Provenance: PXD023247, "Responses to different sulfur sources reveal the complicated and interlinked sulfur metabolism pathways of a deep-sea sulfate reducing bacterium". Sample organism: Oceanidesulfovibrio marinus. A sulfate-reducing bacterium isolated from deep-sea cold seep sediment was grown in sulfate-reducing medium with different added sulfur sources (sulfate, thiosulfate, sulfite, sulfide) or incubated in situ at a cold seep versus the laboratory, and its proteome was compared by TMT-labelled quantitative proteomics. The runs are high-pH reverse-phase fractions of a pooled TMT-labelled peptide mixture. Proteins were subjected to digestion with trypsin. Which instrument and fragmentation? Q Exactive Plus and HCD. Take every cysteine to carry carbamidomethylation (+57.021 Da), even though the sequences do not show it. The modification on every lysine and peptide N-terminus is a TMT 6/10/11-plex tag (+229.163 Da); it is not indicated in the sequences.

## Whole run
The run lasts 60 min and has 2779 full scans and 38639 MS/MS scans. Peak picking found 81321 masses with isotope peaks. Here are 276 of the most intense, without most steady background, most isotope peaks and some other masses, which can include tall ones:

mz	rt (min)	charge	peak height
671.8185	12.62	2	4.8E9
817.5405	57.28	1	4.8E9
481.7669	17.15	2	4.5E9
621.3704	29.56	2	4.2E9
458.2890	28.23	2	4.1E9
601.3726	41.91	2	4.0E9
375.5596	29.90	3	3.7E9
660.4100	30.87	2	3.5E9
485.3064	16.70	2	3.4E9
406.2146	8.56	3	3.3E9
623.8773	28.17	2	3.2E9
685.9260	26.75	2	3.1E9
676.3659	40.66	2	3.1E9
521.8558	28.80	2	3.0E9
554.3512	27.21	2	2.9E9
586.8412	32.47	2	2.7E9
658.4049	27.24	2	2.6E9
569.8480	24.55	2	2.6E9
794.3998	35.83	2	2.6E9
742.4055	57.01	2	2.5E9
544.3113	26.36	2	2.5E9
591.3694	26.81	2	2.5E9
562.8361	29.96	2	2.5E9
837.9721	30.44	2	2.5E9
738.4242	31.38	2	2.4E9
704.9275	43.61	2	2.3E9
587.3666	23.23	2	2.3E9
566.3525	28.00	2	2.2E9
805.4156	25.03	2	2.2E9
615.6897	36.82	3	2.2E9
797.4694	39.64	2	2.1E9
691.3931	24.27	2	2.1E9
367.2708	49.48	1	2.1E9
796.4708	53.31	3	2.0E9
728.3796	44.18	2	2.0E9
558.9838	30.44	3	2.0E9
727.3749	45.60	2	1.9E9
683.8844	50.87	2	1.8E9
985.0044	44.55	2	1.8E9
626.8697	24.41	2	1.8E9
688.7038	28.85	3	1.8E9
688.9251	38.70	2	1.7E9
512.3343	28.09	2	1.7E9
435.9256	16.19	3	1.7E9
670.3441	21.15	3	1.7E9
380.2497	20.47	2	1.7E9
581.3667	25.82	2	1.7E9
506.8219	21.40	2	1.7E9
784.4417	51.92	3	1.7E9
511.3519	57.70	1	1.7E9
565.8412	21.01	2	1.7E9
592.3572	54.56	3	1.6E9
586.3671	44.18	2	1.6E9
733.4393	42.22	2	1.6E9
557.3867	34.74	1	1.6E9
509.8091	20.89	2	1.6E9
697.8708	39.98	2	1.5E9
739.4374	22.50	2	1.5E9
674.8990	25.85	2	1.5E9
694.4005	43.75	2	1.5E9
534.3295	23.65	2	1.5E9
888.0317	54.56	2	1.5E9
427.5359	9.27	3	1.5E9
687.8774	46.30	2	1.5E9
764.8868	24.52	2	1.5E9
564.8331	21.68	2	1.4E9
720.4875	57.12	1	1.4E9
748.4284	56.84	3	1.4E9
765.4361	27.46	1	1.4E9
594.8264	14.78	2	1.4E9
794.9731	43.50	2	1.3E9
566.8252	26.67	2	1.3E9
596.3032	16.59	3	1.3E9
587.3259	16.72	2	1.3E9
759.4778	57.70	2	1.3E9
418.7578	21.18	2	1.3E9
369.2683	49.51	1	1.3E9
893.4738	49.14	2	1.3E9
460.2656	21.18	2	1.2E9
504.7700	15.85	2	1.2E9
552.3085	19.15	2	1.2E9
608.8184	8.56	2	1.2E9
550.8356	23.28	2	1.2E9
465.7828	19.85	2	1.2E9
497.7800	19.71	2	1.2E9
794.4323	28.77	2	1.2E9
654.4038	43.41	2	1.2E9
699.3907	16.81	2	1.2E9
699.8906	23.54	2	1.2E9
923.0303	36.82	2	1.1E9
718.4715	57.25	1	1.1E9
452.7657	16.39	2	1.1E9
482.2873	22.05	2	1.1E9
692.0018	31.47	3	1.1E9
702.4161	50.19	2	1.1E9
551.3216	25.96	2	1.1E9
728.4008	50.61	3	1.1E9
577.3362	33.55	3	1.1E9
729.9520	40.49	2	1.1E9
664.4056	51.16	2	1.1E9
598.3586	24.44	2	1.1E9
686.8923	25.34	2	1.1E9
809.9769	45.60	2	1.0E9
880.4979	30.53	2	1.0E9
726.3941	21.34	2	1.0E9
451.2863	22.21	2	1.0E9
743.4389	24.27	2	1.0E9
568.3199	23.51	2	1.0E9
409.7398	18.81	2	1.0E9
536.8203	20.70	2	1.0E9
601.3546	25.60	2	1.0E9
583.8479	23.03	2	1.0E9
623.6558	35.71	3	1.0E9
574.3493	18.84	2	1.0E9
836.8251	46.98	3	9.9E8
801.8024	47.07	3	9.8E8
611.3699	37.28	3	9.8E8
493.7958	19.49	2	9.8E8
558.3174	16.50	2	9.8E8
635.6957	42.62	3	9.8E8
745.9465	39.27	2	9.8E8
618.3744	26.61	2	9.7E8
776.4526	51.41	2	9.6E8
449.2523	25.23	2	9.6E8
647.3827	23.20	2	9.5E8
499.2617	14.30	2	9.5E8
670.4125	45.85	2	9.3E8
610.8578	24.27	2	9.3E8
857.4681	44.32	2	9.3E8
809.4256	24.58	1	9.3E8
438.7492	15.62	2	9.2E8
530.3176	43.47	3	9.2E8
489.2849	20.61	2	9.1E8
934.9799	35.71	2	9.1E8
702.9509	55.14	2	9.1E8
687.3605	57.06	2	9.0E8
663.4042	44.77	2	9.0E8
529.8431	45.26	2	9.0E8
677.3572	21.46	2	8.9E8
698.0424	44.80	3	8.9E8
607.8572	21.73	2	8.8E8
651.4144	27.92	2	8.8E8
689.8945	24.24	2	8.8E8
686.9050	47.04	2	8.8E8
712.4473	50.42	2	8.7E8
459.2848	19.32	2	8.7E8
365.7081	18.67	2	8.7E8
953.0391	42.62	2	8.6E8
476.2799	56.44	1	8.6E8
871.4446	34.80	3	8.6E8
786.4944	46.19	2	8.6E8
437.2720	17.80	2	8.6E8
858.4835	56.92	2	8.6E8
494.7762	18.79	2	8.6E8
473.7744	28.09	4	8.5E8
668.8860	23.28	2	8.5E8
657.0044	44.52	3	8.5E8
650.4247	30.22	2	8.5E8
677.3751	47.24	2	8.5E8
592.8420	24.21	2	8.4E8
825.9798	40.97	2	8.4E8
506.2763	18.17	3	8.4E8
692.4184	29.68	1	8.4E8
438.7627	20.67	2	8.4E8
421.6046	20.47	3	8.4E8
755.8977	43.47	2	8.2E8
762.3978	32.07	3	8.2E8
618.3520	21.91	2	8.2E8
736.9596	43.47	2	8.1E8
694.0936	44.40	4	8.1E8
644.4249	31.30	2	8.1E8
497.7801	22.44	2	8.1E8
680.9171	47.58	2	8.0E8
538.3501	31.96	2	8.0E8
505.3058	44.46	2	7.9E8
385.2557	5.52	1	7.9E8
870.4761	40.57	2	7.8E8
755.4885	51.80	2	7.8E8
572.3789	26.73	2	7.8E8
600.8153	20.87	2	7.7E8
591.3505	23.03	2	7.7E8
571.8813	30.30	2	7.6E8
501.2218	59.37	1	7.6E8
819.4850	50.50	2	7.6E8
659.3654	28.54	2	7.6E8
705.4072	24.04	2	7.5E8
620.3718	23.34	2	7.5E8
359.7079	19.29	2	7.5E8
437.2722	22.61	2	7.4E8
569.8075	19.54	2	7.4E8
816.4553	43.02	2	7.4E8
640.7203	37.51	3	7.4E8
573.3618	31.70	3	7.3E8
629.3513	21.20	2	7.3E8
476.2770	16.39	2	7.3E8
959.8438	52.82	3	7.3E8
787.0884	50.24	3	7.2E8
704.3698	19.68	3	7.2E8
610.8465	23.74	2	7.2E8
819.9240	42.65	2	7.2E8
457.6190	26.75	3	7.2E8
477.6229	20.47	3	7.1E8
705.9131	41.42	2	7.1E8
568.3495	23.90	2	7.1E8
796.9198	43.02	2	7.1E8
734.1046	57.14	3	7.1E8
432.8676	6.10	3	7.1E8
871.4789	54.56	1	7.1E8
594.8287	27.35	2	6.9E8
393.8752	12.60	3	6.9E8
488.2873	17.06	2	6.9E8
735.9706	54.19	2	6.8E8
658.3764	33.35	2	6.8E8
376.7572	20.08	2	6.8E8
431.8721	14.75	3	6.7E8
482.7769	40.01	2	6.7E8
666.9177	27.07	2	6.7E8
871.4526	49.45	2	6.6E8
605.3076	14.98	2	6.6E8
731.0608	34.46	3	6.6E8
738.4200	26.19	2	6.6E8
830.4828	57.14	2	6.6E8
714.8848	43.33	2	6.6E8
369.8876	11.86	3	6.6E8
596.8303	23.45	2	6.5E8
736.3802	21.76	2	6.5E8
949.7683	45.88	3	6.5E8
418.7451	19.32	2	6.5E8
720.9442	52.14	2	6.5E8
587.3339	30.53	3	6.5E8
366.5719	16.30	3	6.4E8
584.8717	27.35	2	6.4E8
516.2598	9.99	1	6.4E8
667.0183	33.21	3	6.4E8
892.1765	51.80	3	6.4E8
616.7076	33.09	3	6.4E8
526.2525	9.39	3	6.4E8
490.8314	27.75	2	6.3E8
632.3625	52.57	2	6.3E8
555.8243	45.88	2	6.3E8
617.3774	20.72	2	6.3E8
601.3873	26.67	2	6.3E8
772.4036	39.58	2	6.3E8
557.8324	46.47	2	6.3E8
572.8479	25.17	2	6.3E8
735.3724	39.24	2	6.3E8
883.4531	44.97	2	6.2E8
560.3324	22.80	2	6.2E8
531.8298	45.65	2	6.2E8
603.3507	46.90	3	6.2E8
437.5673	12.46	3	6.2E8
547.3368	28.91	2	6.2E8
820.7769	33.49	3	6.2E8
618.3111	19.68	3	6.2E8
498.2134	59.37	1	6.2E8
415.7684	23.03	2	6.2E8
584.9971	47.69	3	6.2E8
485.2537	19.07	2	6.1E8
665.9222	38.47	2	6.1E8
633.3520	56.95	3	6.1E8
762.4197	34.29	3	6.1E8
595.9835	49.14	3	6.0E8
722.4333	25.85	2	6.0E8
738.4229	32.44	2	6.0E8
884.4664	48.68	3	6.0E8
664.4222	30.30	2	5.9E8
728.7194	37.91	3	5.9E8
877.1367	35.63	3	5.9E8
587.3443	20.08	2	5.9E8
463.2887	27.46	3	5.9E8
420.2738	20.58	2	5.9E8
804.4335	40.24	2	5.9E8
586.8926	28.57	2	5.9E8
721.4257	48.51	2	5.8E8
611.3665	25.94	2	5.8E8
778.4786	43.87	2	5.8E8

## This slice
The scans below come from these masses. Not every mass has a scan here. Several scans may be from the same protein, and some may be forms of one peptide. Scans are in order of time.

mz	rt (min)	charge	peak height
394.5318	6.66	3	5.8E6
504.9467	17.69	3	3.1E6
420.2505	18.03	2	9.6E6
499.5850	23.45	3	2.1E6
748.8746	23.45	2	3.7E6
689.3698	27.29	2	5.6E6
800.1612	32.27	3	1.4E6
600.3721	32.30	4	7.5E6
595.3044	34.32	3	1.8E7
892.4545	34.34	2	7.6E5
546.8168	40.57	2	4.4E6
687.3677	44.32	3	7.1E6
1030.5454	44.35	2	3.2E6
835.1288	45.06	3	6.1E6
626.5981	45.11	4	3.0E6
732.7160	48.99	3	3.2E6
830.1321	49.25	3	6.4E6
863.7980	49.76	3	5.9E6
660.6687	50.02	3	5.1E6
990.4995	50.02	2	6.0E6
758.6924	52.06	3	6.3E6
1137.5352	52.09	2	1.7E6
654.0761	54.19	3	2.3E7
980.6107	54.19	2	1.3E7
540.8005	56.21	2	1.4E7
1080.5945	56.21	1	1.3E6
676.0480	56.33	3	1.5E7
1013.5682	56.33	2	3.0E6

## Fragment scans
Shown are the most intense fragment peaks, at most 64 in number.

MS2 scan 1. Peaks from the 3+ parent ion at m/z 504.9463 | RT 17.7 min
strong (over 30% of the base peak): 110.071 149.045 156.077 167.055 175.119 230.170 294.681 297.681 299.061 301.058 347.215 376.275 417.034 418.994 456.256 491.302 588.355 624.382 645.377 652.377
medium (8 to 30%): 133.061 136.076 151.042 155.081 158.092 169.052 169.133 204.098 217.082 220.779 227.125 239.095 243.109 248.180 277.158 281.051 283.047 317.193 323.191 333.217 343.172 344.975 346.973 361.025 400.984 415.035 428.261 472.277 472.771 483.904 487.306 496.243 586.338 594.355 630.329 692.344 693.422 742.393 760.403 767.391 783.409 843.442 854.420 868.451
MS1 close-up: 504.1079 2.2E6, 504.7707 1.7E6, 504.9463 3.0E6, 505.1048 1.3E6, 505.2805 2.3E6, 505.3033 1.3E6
Ion assignments: nothing assigned
Best candidate: none found

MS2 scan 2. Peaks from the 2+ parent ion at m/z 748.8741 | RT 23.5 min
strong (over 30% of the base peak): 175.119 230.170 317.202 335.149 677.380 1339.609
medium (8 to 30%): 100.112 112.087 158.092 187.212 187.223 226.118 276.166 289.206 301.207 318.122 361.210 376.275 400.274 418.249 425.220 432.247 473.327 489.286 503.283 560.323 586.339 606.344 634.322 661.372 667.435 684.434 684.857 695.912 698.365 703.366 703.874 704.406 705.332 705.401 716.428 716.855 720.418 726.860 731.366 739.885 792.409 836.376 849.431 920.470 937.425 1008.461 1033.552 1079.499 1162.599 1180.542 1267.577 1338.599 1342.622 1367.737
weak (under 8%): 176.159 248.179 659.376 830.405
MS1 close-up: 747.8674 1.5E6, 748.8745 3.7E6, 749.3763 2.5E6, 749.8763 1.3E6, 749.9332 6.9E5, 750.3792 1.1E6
Ion assignments: 175.119 (y1 +R); 335.149 (y2 +C); 705.332 (y6); 836.376 (y7 +M); 937.425 (y8 +T); 1008.461 (y9 +A); 1079.499 (y10 +A); 1180.542 (y11 +T); 317.202 (b1 +S); 418.249 (b2 +T); 489.286 (b3 +A); 560.323 (b4 +A); 661.372 (b5 +T); 792.409 (b6 +M); 849.431 (b7 +G); 920.470 (b8 +A); 1033.552 (b9 +L); 1162.599 (b10 +E); 158.092 (y1-NH3); 318.122 (y2-NH3); 289.206 (a1); 112.087 (imm R-NH3); 230.170 (tag ion)
Best candidate: STAATMGALECR 99%

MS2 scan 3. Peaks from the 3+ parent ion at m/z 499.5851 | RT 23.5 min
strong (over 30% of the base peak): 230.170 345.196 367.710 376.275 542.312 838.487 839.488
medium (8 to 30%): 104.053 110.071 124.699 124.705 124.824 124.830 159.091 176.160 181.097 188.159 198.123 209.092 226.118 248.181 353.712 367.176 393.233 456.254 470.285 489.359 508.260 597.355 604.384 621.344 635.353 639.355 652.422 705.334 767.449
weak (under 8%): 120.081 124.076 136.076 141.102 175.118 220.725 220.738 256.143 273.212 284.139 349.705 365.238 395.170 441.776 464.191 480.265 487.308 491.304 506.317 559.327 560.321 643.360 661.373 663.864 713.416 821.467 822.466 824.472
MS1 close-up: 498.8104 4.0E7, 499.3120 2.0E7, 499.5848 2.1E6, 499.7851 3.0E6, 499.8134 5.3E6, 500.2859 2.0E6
The same neutral mass as scan 2, at another charge and at about the same time. Shared peaks include scan 2's b4, b5, y1 and y6.
Ion assignments: 175.118 (y1 +R); 464.191 (y3 +EC); 705.334 (y6 +GAL); 560.321 (b4); 661.373 (b5 +T); 542.312 (b4-H2O); 643.360 (b5-H2O); 104.053 (imm M); 230.170 (tag ion)
Best candidate: STAATMGALECR 90%

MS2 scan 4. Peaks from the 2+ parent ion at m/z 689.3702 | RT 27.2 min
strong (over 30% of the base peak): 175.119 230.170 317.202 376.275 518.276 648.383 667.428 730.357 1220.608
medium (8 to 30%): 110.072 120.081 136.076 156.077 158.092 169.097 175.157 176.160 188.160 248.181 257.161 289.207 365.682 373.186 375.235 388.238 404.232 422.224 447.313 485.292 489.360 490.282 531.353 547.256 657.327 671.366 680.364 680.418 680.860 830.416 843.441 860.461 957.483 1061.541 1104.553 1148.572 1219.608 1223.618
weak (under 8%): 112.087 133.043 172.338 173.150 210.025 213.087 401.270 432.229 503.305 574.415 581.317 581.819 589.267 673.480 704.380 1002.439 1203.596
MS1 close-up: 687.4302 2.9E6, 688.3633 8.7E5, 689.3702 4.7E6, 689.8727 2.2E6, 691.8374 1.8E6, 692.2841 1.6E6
Ion assignments: 175.119 (y1 +R); 648.383 (y5); 860.461 (y7 +PD); 1061.541 (y9 +SN); 317.202 (b1 +S); 404.232 (b2 +S); 518.276 (b3 +N); 730.357 (b5 +PD); 843.441 (b6 +I); 957.483 (b7 +N); 1104.553 (b8 +F); 158.092 (y1-NH3); 257.161 (y2-NH3); 422.224 (y7-NH3++); 289.207 (a1); 490.282 (a3); 680.364 (parent-H2O++); 680.860 (parent-NH3++); 213.087 (int PD); 112.087 (imm R-NH3); 120.081 (imm F); 230.170 (tag ion)
Best candidate: SSNPDINFVR 99%

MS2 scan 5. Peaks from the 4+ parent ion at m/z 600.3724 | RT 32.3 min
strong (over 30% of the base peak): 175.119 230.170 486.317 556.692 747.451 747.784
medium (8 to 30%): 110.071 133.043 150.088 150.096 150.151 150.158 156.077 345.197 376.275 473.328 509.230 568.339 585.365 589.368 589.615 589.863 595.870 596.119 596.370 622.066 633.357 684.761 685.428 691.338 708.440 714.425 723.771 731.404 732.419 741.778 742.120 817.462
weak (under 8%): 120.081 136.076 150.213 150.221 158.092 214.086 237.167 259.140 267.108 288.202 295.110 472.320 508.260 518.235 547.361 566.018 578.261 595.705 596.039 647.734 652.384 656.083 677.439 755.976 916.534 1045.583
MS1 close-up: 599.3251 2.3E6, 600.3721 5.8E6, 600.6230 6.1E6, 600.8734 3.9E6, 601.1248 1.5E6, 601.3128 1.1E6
Ion assignments: 175.119 (y1 +R); 731.404 (y7); 714.425 (y11++); 595.705 (y12+++ +K); 647.734 (y14+++ +GV); 685.428 (y15+++ +I); 345.197 (b1 +D); 486.317 (b5++); 556.692 (b9+++); 622.066 (b11+++ +PV); 684.761 (b13+++ +TS); 708.440 (b14+++ +A); 742.120 (b15+++ +T); 158.092 (y1-NH3); 259.140 (y2-NH3); 595.870 (parent-H2O++++); 596.119 (parent-NH3++++); 230.170 (tag ion); 596.039 (y12+++ isotope); 596.370 (parent-NH3++++ isotope)
Best candidate: DIGVKPELKPVTSATR 99%

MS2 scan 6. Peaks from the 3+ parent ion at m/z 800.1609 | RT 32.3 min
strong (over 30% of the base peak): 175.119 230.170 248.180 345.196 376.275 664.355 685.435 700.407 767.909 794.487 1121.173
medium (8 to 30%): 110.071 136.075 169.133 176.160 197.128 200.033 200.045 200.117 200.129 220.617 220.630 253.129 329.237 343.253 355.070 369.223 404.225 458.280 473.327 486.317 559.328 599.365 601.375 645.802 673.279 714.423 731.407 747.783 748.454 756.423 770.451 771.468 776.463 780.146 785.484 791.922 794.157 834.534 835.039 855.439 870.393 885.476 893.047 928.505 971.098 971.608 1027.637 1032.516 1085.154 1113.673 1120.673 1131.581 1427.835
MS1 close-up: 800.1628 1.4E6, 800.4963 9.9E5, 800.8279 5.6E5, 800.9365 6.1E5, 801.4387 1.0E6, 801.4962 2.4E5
The same neutral mass as scan 5, at another charge and at about the same time. Shared peaks include scan 5's b1, b5++, y1, y7 and y11++.
Ion assignments: 175.119 (y1 +R); 731.407 (y7); 601.375 (y9++ +LK); 1427.835 (y11 +PE); 714.423 (y11++); 893.047 (y12++ +K); 971.098 (y14++ +GV); 1027.637 (y15++ +I); 345.196 (b1 +D); 458.280 (b2 +I); 486.317 (b5++ +GVK); 599.365 (b7++ +PE); 834.534 (b9++ +LK); 794.157 (parent-H2O+++); 794.487 (parent-NH3+++); 230.170 (tag ion); 835.039 (b9++ isotope); 971.608 (y14++ isotope)
Best candidate: DIGVKPELKPVTSATR 90%

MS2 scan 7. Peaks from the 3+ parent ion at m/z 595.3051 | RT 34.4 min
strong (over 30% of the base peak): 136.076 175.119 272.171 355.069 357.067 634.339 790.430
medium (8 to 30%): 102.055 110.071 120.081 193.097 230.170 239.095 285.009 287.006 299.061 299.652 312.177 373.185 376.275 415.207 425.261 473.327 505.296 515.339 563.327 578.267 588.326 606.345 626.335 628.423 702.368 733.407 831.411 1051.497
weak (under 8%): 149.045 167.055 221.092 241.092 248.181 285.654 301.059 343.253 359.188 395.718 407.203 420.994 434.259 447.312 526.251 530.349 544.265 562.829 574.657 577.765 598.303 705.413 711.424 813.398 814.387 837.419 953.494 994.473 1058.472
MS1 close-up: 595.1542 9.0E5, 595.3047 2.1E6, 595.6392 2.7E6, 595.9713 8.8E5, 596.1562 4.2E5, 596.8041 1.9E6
Ion assignments: 175.119 (y1 +R); 312.177 (y2 +H); 425.261 (y3 +L); 588.326 (y4 +Y); 702.368 (y5 +N); 831.411 (y6 +E); 994.473 (y7 +Y); 1051.497 (y8 +G); 526.251 (y8++); 434.259 (b2 +FG); 505.296 (b3 +A); 634.339 (b4 +E); 733.407 (b5 +V); 790.430 (b6 +G); 953.494 (b7 +Y); 813.398 (y6-H2O); 814.387 (y6-NH3); 407.203 (y6-H2O++); 606.345 (a4); 705.413 (a5); 193.097 (int GY-CO); 221.092 (int GY); 102.055 (imm E); 110.071 (imm H); 120.081 (imm F); 136.076 (imm Y); 230.170 (tag ion)
Best candidate: FGAEVGYENYLHR 99%

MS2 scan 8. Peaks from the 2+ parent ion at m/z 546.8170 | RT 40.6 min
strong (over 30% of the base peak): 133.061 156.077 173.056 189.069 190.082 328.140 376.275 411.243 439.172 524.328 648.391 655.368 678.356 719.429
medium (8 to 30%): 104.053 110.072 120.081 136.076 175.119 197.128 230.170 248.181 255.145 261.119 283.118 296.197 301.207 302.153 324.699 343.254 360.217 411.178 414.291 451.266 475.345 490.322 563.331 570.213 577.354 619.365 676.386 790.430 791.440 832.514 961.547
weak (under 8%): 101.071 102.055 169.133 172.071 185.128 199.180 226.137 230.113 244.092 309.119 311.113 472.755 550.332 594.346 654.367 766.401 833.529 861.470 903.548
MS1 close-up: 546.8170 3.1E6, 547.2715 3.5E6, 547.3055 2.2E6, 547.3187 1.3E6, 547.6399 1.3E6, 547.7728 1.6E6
Ion assignments: 133.061 (y1 +N); 190.082 (y2 +G); 261.119 (y3 +A); 301.207 (b1 +A); 414.291 (b2 +I); 577.354 (b3 +Y); 648.391 (b4 +A); 719.429 (b5 +A); 832.514 (b6 +L); 903.548 (b7 +A); 172.071 (y2-H2O); 173.056 (y2-NH3); 244.092 (y3-NH3); 136.076 (imm Y); 230.170 (tag ion)
Best candidate: AIYAALAGN 99%

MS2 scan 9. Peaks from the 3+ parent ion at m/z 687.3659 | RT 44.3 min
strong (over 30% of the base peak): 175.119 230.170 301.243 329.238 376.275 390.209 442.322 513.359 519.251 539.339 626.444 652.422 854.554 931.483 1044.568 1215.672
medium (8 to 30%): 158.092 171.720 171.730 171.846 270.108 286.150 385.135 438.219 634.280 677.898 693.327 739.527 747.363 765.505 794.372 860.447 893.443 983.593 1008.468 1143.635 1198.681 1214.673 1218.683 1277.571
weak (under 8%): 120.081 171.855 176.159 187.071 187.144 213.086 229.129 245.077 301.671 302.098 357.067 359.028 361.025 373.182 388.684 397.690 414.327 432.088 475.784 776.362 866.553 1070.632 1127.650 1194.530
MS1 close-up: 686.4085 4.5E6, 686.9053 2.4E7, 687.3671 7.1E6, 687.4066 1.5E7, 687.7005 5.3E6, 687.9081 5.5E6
Ion assignments: 376.275 (y1 +K); 539.339 (y2 +Y); 652.422 (y3 +L); 765.505 (y4 +I); 866.553 (y5 +T); 693.327 (b4); 794.372 (b5 +T); 893.443 (b6 +V); 1008.468 (b7 +D); 1194.530 (b9 +GE); 776.362 (b5-H2O); 1277.571 (b10-H2O); 302.098 (int DGE); 230.170 (tag ion)
Best candidate: MNSMTVDGETILYK 99%
Likely also present: VIALLDESGAR (2+, m/z 686.91): 175.119 (y1); 390.209 (y4); 442.322 (b2); 513.359 (b3); 519.251 (y5); 626.444 (b4); 634.280 (y6); 739.527 (b5); 747.363 (y7); 854.554 (b6); 860.447 (y8); 931.483 (y9); 983.593 (b7); 1044.568 (y10); 1070.632 (b8); 1127.650 (b9); 1198.681 (b10)

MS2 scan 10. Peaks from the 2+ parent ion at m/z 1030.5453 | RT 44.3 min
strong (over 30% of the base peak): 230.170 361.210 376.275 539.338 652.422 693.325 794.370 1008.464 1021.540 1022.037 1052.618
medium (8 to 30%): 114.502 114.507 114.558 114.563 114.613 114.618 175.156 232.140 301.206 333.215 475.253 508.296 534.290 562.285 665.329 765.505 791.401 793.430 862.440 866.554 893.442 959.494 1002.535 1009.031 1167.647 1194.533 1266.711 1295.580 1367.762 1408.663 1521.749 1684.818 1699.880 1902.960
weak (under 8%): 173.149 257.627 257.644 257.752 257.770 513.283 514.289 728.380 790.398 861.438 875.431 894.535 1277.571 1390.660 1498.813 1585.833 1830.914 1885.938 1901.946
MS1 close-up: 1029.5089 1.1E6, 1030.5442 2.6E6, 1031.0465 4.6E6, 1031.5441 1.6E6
Same neutral mass as scan 9, at another charge and at about the same time. The peaks in common include scan 9's b6, b7, b9, y1, y2, y3, y4 and y5.
Ion assignments: 376.275 (y1 +K); 539.338 (y2 +Y); 652.422 (y3 +L); 765.505 (y4 +I); 866.554 (y5 +T); 1052.618 (y7 +GE); 1167.647 (y8 +D); 1266.711 (y9 +V); 1367.762 (y10 +T); 1498.813 (y11 +M); 1585.833 (y12 +S); 1699.880 (y13 +N); 361.210 (b1 +M); 475.253 (b2 +N); 562.285 (b3 +S); 693.325 (b4 +M); 794.370 (b5 +T); 893.442 (b6 +V); 1008.464 (b7 +D); 1194.533 (b9 +GE); 1295.580 (b10 +T); 1408.663 (b11 +I); 1521.749 (b12 +L); 1684.818 (b13 +Y); 875.431 (b6-H2O); 1277.571 (b10-H2O); 1390.660 (b11-H2O); 333.215 (a1); 534.290 (a3); 665.329 (a4); 1021.540 (parent-H2O++); 1022.037 (parent-NH3++); 230.170 (tag ion)
Best candidate: MNSMTVDGETILYK 99%

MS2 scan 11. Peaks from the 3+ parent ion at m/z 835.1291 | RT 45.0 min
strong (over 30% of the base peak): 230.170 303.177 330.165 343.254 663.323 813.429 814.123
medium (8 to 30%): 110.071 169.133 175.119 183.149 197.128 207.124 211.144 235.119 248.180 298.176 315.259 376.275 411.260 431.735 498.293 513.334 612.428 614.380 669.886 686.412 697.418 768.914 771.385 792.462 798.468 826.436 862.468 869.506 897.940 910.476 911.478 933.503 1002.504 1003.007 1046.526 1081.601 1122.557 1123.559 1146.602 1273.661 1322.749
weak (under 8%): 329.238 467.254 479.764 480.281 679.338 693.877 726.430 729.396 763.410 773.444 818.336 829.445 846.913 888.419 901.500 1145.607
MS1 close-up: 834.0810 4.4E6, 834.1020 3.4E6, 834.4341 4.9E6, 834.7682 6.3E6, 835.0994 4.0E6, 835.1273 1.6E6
Ion assignments: 376.275 (y1 +K); 513.334 (y2 +H); 614.380 (y3 +T); 862.468 (y5 +TM(+15.99)); 431.735 (y5++); 933.503 (y6 +A); 467.254 (y6++); 343.254 (b1 +I); 686.412 (b4 +PM(+15.99)V); 773.444 (b5 +S); 901.500 (b6 +Q); 1273.661 (b10); 697.418 (y4-CH4SO); 798.468 (y5-CH4SO); 869.506 (y6-CH4SO); 1322.749 (b11-CH4SO); 315.259 (a1); 829.445 (parent-NH3+++); 110.071 (imm H); 230.170 (tag ion)
Best candidate: IPM(+15.99)VSQGSIDLAIATM(+15.99)THK 99%
Likely also present: VLGIM(+15.99)QEEPHPDFPGVSTFR (3+, m/z 834.43): 175.119 (y1); 612.428 (b4); 763.410 (y7); 910.476 (y8); 1122.557 (y10); 1145.607 (b8)

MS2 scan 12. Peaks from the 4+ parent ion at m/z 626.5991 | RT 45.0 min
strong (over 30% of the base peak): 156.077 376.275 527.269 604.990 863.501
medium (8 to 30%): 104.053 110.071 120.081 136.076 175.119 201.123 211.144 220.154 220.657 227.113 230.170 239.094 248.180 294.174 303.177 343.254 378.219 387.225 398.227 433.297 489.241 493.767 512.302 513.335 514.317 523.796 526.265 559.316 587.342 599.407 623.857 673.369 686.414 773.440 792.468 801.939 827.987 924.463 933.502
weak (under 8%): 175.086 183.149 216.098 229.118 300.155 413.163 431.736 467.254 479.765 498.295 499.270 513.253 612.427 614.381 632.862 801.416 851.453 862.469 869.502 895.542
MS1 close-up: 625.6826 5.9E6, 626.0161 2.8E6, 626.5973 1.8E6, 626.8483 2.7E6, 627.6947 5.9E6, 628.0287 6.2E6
The same neutral mass as scan 11, at another charge and at about the same time. The peaks in common include scan 11's b5, y1, y2, y3, y5, y5++, y6 and y6++.
Ion assignments: 376.275 (y1 +K); 513.335 (y2 +H); 614.381 (y3 +T); 862.469 (y5 +TM(+15.99)); 431.736 (y5++); 933.502 (y6 +A); 467.254 (y6++); 523.796 (y7++ +I); 559.316 (y8++ +A); 673.369 (y10++ +DL); 801.939 (y13++ +GSI); 343.254 (b1 +I); 587.342 (b3 +PM(+15.99)); 686.414 (b4 +V); 773.440 (b5 +S); 869.502 (y6-CH4SO); 300.155 (int DLA); 104.053 (imm M); 110.071 (imm H); 230.170 (tag ion)
Best candidate: IPM(+15.99)VSQGSIDLAIATM(+15.99)THK 99%

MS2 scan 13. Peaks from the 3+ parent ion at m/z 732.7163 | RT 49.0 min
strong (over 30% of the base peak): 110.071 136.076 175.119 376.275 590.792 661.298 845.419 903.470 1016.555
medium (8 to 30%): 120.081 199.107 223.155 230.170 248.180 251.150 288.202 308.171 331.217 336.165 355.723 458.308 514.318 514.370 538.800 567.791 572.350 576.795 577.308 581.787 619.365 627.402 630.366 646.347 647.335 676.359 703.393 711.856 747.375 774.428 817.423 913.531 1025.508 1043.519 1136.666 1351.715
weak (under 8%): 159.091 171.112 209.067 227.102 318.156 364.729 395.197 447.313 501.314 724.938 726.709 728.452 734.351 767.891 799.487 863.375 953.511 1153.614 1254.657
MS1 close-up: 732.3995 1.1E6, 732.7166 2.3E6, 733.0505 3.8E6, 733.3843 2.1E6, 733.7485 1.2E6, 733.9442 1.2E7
Ion assignments: 175.119 (y1 +R); 501.314 (y5); 572.350 (y6 +A); 703.393 (y7 +M); 774.428 (y8 +A); 903.470 (y9 +E); 1016.555 (y10 +I); 1153.614 (y11 +H); 577.308 (y11++); 1254.657 (y12 +T); 1351.715 (y13 +P); 676.359 (y13++); 661.298 (b4); 845.419 (b6 +AL); 1043.519 (b8 +PT); 590.792 (b9++ +H); 647.335 (b10++ +I); 711.856 (b11++ +E); 747.375 (b12++ +A); 817.423 (y16-NH3++); 1025.508 (b8-H2O); 581.787 (b9-H2O++); 726.709 (parent-H2O+++); 171.112 (int PT-CO); 199.107 (int PT); 223.155 (int HI-CO); 251.150 (int HI); 318.156 (int PTH-H2O); 336.165 (int PTH); 110.071 (imm H); 230.170 (tag ion)
Best candidate: DNSDALPTHIEAMAAALAR 99%

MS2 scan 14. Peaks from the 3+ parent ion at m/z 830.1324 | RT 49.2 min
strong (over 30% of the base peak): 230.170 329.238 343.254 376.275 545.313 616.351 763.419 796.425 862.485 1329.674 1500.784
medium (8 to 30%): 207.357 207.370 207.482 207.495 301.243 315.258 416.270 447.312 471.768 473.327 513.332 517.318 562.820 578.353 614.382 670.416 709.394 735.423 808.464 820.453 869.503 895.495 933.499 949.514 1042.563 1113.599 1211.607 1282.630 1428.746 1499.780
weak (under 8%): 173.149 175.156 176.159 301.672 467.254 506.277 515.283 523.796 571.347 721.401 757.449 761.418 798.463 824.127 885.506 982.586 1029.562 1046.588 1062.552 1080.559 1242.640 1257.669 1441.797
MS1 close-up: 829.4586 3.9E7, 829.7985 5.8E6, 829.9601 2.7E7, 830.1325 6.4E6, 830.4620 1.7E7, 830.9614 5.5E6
Ion assignments: 376.275 (y1 +K); 513.332 (y2 +H); 614.382 (y3 +T); 761.418 (y4 +M(+15.99)); 933.499 (y6 +AT); 467.254 (y6++); 1046.588 (y7 +I); 523.796 (y7++); 343.254 (b1 +I); 571.347 (b3 +PM); 670.416 (b4 +V); 757.449 (b5 +S); 885.506 (b6 +Q); 1029.562 (b8 +GS); 1257.669 (b10 +ID); 1441.797 (b12 +LA); 798.463 (y5-CH4SO); 869.503 (y6-CH4SO); 982.586 (y7-CH4SO); 515.283 (y7-NH3++); 721.401 (y11-NH3++); 315.258 (a1); 808.464 (parent-CH4SO+++); 824.127 (parent-NH3+++); 230.170 (tag ion)
Best candidate: IPMVSQGSIDLAIATM(+15.99)THK at M+1 99%

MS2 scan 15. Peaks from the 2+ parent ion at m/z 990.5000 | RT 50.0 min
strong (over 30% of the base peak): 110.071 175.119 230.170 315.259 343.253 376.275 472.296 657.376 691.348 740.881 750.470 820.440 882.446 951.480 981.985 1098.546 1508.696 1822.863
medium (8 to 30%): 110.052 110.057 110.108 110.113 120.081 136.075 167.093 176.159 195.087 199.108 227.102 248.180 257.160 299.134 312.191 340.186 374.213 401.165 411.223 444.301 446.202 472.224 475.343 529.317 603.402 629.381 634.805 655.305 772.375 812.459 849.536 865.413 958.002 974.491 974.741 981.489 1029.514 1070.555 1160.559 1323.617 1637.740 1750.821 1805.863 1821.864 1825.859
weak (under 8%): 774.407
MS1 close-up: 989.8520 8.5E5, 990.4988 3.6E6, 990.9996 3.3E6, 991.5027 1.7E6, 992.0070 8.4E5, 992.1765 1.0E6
Ion assignments: 175.119 (y1 +R); 882.446 (y7); 1029.514 (y8 +F); 1160.559 (y9 +M); 1323.617 (y10 +Y); 1508.696 (y12 +GQ); 1637.740 (y13 +E); 343.253 (b1 +L); 472.296 (b2 +E); 529.317 (b3 +G); 657.376 (b4 +Q); 820.440 (b5 +Y); 951.480 (b6 +M); 1098.546 (b7 +F); 1805.863 (b13); 257.160 (y2-NH3); 865.413 (y7-NH3); 315.259 (a1); 444.301 (a2); 629.381 (a4); 1070.555 (a7); 981.489 (parent-H2O++); 981.985 (parent-NH3++); 299.134 (int PSN); 446.202 (int FPSN); 120.081 (imm F); 136.075 (imm Y); 230.170 (tag ion)
Best candidate: LEGQYMFPSNFYVR 99%

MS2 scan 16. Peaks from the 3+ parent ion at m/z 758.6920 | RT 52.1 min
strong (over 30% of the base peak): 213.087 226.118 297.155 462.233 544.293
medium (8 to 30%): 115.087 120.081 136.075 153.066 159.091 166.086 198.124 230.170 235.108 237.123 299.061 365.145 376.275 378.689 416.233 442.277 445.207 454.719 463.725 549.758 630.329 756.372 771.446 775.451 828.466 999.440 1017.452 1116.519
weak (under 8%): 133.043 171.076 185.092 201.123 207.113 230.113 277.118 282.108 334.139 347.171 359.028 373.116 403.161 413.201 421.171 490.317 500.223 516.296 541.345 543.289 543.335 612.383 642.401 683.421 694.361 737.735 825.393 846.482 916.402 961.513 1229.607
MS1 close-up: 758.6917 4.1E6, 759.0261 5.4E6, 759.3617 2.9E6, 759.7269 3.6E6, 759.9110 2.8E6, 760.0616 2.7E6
Ion assignments: 166.086 (y1 +F); 237.123 (y2 +A); 462.233 (y4 +PQ); 416.233 (b2 +DA); 544.293 (b3 +Q); 756.372 (b5 +PD); 916.402 (b6 +C); 1017.452 (b7 +T); 1116.519 (b8 +V); 1229.607 (b9 +I); 347.171 (y3-H2O); 445.207 (y4-NH3); 999.440 (b7-H2O); 516.296 (a3); 297.155 (int AQP); 334.139 (int FEG); 373.116 (int PDC); 421.171 (int SFEG); 120.081 (imm F); 133.043 (imm C(cam)); 136.075 (imm Y); 230.170 (tag ion)
Best candidate: DAQPDCTVISFEGYPQAF 99%

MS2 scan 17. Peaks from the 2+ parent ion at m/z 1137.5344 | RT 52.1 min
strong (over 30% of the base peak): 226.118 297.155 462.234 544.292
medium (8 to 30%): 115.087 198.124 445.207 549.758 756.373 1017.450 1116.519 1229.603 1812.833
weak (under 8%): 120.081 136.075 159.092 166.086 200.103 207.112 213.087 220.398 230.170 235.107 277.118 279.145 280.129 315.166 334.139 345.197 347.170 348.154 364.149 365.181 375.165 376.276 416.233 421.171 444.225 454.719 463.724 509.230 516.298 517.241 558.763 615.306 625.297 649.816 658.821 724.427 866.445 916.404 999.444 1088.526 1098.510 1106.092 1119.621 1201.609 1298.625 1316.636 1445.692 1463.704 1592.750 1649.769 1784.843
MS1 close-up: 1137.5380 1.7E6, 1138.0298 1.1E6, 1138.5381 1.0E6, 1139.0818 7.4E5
Same neutral mass as scan 16, in a different charge state and at about the same time. The peaks in common include that scan's b3, b5, b6, b7, b8, b9, y1 and y4.
Ion assignments: 166.086 (y1 +F); 365.181 (y3 +QA); 462.234 (y4 +P); 625.297 (y5 +Y); 345.197 (b1 +D); 416.233 (b2 +A); 544.292 (b3 +Q); 756.373 (b5 +PD); 916.404 (b6 +C); 1017.450 (b7 +T); 1116.519 (b8 +V); 1229.603 (b9 +I); 1316.636 (b10 +S); 1463.704 (b11 +F); 1592.750 (b12 +E); 1649.769 (b13 +G); 1812.833 (b14 +Y); 347.170 (y3-H2O); 348.154 (y3-NH3); 444.225 (y4-H2O); 445.207 (y4-NH3); 999.444 (b7-H2O); 1098.510 (b8-H2O); 1298.625 (b10-H2O); 1445.692 (b11-H2O); 516.298 (a3); 1088.526 (a8); 1201.609 (a9); 1784.843 (a14); 198.124 (int QP-CO); 200.103 (int AQ); 207.112 (int SF-CO); 213.087 (int PD); 226.118 (int QP); 235.107 (int SF); 277.118 (int FE); 297.155 (int AQP); 334.139 (int FEG); 364.149 (int SFE); 421.171 (int SFEG); 120.081 (imm F); 136.075 (imm Y); 230.170 (tag ion)
Best candidate: DAQPDCTVISFEGYPQAF 99%

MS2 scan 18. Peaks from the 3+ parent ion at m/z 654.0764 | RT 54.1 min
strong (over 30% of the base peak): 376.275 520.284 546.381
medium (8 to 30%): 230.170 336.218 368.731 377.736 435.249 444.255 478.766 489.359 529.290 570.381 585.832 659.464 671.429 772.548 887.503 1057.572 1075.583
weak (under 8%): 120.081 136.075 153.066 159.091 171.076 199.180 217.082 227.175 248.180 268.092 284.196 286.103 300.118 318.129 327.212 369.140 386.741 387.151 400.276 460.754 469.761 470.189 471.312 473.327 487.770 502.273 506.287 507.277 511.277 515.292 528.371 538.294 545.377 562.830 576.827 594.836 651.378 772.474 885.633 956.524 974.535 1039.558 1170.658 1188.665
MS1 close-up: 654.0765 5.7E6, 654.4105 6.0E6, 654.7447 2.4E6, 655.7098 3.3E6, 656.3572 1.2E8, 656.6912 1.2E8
Ion assignments: 376.275 (y1 +K); 489.359 (y2 +L); 546.381 (y3 +G); 659.464 (y4 +L); 772.548 (y5 +L); 885.633 (y6 +I); 400.276 (b2 +VA); 471.312 (b3 +A); 570.381 (b4 +V); 671.429 (b5 +T); 772.474 (b6 +T); 887.503 (b7 +D); 974.535 (b8 +S); 1075.583 (b9 +T); 1188.665 (b10 +I); 528.371 (y3-H2O); 956.524 (b8-H2O); 1057.572 (b9-H2O); 1170.658 (b10-H2O); 199.180 (int IL-CO); 217.082 (int TD); 227.175 (int IL); 284.196 (int LLG); 300.118 (int TTD-H2O); 318.129 (int TTD); 230.170 (tag ion)
Best candidate: VAAVTTDSTILLGLK 99%

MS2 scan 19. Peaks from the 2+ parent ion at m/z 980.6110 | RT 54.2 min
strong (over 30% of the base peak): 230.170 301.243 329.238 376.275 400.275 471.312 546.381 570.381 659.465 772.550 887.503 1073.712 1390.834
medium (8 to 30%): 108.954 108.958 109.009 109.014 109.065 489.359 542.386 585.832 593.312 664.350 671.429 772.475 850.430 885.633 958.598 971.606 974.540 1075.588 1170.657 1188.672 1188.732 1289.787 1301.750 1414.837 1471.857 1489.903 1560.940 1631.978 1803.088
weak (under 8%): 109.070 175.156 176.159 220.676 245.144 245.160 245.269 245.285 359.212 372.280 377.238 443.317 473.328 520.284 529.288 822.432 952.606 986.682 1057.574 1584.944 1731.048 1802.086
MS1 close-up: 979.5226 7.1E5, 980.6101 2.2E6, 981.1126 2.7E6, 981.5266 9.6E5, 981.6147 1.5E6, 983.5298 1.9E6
The same neutral mass as scan 18, in a different charge state and at about the same time. The peaks in common include scan 18's b9, b10, y1, y2, y3, y4, y5 and y6.
Ion assignments: 376.275 (y1 +K); 489.359 (y2 +L); 546.381 (y3 +G); 659.465 (y4 +L); 772.550 (y5 +L); 885.633 (y6 +I); 986.682 (y7 +T); 1073.712 (y8 +S); 1188.732 (y9 +D); 1289.787 (y10 +T); 1390.834 (y11 +T); 1489.903 (y12 +V); 1560.940 (y13 +A); 1631.978 (y14 +A); 329.238 (b1 +V); 400.275 (b2 +A); 471.312 (b3 +A); 570.381 (b4 +V); 671.429 (b5 +T); 772.475 (b6 +T); 887.503 (b7 +D); 974.540 (b8 +S); 1075.588 (b9 +T); 1188.672 (b10 +I); 1301.750 (b11 +L); 1414.837 (b12 +L); 1471.857 (b13 +G); 1584.944 (b14 +L); 1057.574 (b9-H2O); 1170.657 (b10-H2O); 301.243 (a1); 372.280 (a2); 443.317 (a3); 542.386 (a4); 971.606 (parent-H2O++); 230.170 (tag ion)
Best candidate: VAAVTTDSTILLGLK 99%

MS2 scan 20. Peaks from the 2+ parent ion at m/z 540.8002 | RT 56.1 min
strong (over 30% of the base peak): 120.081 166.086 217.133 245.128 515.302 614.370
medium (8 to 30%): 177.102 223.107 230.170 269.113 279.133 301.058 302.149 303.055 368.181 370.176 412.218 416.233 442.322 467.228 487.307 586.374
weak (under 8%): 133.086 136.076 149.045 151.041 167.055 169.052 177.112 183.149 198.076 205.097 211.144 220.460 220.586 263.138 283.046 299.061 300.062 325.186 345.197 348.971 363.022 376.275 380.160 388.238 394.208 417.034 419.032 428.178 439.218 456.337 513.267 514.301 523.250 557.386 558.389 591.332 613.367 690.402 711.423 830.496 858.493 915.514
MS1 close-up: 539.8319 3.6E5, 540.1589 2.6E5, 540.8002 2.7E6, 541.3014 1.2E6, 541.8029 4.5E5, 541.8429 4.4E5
Ion assignments: 166.086 (y1 +F); 223.107 (y2 +G); 370.176 (y3 +F); 467.228 (y4 +P); 345.197 (b1 +D); 416.233 (b2 +A); 515.302 (b3 +V); 614.370 (b4 +V); 711.423 (b5 +P); 858.493 (b6 +F); 915.514 (b7 +G); 205.097 (y2-H2O); 388.238 (a2); 487.307 (a3); 586.374 (a4); 830.496 (a6); 217.133 (int PF-CO); 245.128 (int PF); 302.149 (int PFG); 120.081 (imm F); 230.170 (tag ion)
Best candidate: DAVVPFGF 99%

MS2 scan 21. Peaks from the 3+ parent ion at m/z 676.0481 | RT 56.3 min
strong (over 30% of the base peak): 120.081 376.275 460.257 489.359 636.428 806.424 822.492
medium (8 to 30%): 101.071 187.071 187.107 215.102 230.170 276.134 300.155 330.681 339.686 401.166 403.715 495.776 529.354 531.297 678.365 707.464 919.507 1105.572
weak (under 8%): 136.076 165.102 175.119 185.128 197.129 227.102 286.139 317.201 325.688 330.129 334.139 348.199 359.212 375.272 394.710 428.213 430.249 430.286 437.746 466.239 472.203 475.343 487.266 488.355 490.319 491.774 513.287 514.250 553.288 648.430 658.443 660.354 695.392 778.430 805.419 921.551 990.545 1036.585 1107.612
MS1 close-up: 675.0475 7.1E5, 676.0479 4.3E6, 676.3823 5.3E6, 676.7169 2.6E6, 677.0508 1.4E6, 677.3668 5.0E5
Ion assignments: 376.275 (y1 +K); 489.359 (y2 +L); 636.428 (y3 +F); 707.464 (y4 +A); 822.492 (y5 +D); 921.551 (y6 +V); 1036.585 (y7 +D); 359.212 (b1 +E); 430.249 (b2 +A); 531.297 (b3 +T); 678.365 (b4 +F); 806.424 (b5 +Q); 919.507 (b6 +I); 990.545 (b7 +A); 1105.572 (b8 +D); 513.287 (b3-H2O); 660.354 (b4-H2O); 778.430 (a5); 185.128 (int IA); 187.071 (int AD); 187.107 (int DV-CO); 215.102 (int DV); 276.134 (int FQ); 286.139 (int ADV); 300.155 (int IAD); 330.129 (int DVD); 334.139 (int DAF); 401.166 (int ADVD); 428.213 (int QIAD); 460.257 (int FQIA); 101.071 (imm Q); 120.081 (imm F); 230.170 (tag ion)
Best candidate: EATFQIADVDAFLK 99%

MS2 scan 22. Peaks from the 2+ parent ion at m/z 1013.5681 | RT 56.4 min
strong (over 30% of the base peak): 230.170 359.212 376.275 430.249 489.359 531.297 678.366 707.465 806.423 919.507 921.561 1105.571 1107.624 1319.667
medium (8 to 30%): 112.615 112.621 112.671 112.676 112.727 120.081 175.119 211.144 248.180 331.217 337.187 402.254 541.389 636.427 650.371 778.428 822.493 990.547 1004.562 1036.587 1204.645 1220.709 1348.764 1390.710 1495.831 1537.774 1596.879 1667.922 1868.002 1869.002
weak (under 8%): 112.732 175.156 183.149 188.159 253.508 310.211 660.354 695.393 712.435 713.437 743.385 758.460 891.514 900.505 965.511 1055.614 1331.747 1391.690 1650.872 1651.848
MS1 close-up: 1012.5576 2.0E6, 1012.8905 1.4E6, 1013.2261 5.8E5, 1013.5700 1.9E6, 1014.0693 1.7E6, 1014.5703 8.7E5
Same neutral mass as scan 21, in a different charge state and at about the same time. Shared peaks include scan 21's b8, y1, y2, y3, y4, y5, y6 and y7.
Ion assignments: 376.275 (y1 +K); 489.359 (y2 +L); 636.427 (y3 +F); 707.465 (y4 +A); 822.493 (y5 +D); 921.561 (y6 +V); 1036.587 (y7 +D); 1107.624 (y8 +A); 1220.709 (y9 +I); 1348.764 (y10 +Q); 1495.831 (y11 +F); 1596.879 (y12 +T); 1667.922 (y13 +A); 359.212 (b1 +E); 430.249 (b2 +A); 531.297 (b3 +T); 678.366 (b4 +F); 806.423 (b5 +Q); 919.507 (b6 +I); 990.547 (b7 +A); 1105.571 (b8 +D); 1204.645 (b9 +V); 1319.667 (b10 +D); 1390.710 (b11 +A); 1537.774 (b12 +F); 1331.747 (y10-NH3); 660.354 (b4-H2O); 331.217 (a1); 402.254 (a2); 650.371 (a4); 778.428 (a5); 891.514 (a6); 1004.562 (parent-H2O++); 120.081 (imm F); 230.170 (tag ion)
Best candidate: EATFQIADVDAFLK 99%

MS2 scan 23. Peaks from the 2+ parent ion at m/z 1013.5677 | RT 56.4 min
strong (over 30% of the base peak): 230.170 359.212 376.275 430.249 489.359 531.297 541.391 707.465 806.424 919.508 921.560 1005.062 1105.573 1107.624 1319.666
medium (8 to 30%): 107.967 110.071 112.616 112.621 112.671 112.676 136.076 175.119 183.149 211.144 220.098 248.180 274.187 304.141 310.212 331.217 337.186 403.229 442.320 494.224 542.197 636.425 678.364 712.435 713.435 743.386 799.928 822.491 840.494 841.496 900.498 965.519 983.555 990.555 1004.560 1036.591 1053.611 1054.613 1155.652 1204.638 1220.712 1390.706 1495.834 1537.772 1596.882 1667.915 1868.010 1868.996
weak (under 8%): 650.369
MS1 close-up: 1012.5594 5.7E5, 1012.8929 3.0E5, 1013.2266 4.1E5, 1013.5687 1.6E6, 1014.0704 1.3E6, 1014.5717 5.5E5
The same precursor as scan 22 and at about the same time. The peaks in common include scan 22's y5, y6, y7, y8, y9, y11, y12 and y13.
Ion assignments: 376.275 (y1 +K); 489.359 (y2 +L); 636.425 (y3 +F); 707.465 (y4 +A); 822.491 (y5 +D); 921.560 (y6 +V); 1036.591 (y7 +D); 1107.624 (y8 +A); 1220.712 (y9 +I); 1495.834 (y11 +FQ); 1596.882 (y12 +T); 1667.915 (y13 +A); 359.212 (b1 +E); 430.249 (b2 +A); 531.297 (b3 +T); 678.364 (b4 +F); 806.424 (b5 +Q); 919.508 (b6 +I); 1105.573 (b8 +AD); 1204.638 (b9 +V); 1319.666 (b10 +D); 1390.706 (b11 +A); 1537.772 (b12 +F); 331.217 (a1); 650.369 (a4); 1004.560 (parent-H2O++); 230.170 (tag ion); 1005.062 (parent-H2O++ isotope)
Best candidate: EATFQIADVDAFLK 99%

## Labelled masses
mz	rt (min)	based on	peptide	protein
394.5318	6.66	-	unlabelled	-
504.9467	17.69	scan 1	unlabelled	-
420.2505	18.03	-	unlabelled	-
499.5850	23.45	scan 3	STAATMGALECR	histidine kinase (A0ABX6NMK0)
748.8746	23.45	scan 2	STAATMGALECR	histidine kinase (A0ABX6NMK0)
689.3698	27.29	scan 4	SSNPDINFVR	Beta-barrel porin 2 (A0ABX6NK90)
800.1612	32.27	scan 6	DIGVKPELKPVTSATR	Amino acid ABC transporter substrate-binding protein (A0A6P1ZHA6)
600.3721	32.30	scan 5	DIGVKPELKPVTSATR	Amino acid ABC transporter substrate-binding protein (A0A6P1ZHA6)
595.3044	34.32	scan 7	FGAEVGYENYLHR	Beta-barrel porin 2 (A0ABX6NK90)
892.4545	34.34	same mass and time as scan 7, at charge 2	FGAEVGYENYLHR	Beta-barrel porin 2 (A0ABX6NK90)
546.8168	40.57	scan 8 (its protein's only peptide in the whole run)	AIYAALAGN	Cation transporter (A0A6P1ZMJ0) (rests on one peptide)
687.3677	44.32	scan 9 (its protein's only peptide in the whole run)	MNSMTVDGETILYK	Alpha/beta fold hydrolase (A0ABX6NHZ4) (rests on one peptide)
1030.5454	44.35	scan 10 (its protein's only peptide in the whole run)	MNSMTVDGETILYK	Alpha/beta fold hydrolase (A0ABX6NHZ4) (rests on one peptide)
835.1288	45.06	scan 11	IPM(+15.99)VSQGSIDLAIATM(+15.99)THK	Amino acid ABC transporter substrate-binding protein (A0A6P1ZHA6)
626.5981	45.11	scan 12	IPM(+15.99)VSQGSIDLAIATM(+15.99)THK	Amino acid ABC transporter substrate-binding protein (A0A6P1ZHA6)
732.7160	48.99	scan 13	DNSDALPTHIEAMAAALAR	histidine kinase (A0ABX6NMK0)
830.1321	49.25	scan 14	IPMVSQGSIDLAIATM(+15.99)THK at M+1	Amino acid ABC transporter substrate-binding protein (A0A6P1ZHA6)
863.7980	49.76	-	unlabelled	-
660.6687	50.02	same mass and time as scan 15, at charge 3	LEGQYMFPSNFYVR	Beta-barrel porin 2 (A0ABX6NK90)
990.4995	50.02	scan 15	LEGQYMFPSNFYVR	Beta-barrel porin 2 (A0ABX6NK90)
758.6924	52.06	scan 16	DAQPDCTVISFEGYPQAF	Amino acid ABC transporter substrate-binding protein (A0A6P1ZHA6)
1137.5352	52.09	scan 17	DAQPDCTVISFEGYPQAF	Amino acid ABC transporter substrate-binding protein (A0A6P1ZHA6)
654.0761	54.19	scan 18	VAAVTTDSTILLGLK	Amino acid ABC transporter substrate-binding protein (A0A6P1ZHA6)
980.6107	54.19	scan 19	VAAVTTDSTILLGLK	Amino acid ABC transporter substrate-binding protein (A0A6P1ZHA6)
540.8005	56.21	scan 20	DAVVPFGF	Amino acid ABC transporter substrate-binding protein (A0A6P1ZHA6)
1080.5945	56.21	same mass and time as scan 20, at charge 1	DAVVPFGF	Amino acid ABC transporter substrate-binding protein (A0A6P1ZHA6)
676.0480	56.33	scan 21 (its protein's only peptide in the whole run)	EATFQIADVDAFLK	DUF1499 domain-containing protein (A0A6P1ZG42) (rests on one peptide)
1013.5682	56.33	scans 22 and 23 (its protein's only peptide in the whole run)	EATFQIADVDAFLK	DUF1499 domain-containing protein (A0A6P1ZG42) (rests on one peptide)

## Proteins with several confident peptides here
- Scans 2, 3 and 13: 2 peptides of histidine kinase (E8L03_19240, A0ABX6NMK0). These scans cover residues 925-936 and 948-966 of its 980 residues.
- Scans 4, 7 and 15: 3 peptides of Beta-barrel porin 2 (E8L03_20175, A0ABX6NK90). These scans cover residues 111-120, 125-138 and 181-193 of its 427 residues.
- Scans 5, 6, 11, 12, 14, 16, 17, 18, 19 and 20: 5 peptides of Amino acid ABC transporter substrate-binding protein (DQK91_12575, A0A6P1ZHA6). These scans cover residues 42-49, 71-105, 158-175 and 183-197 of its 272 residues.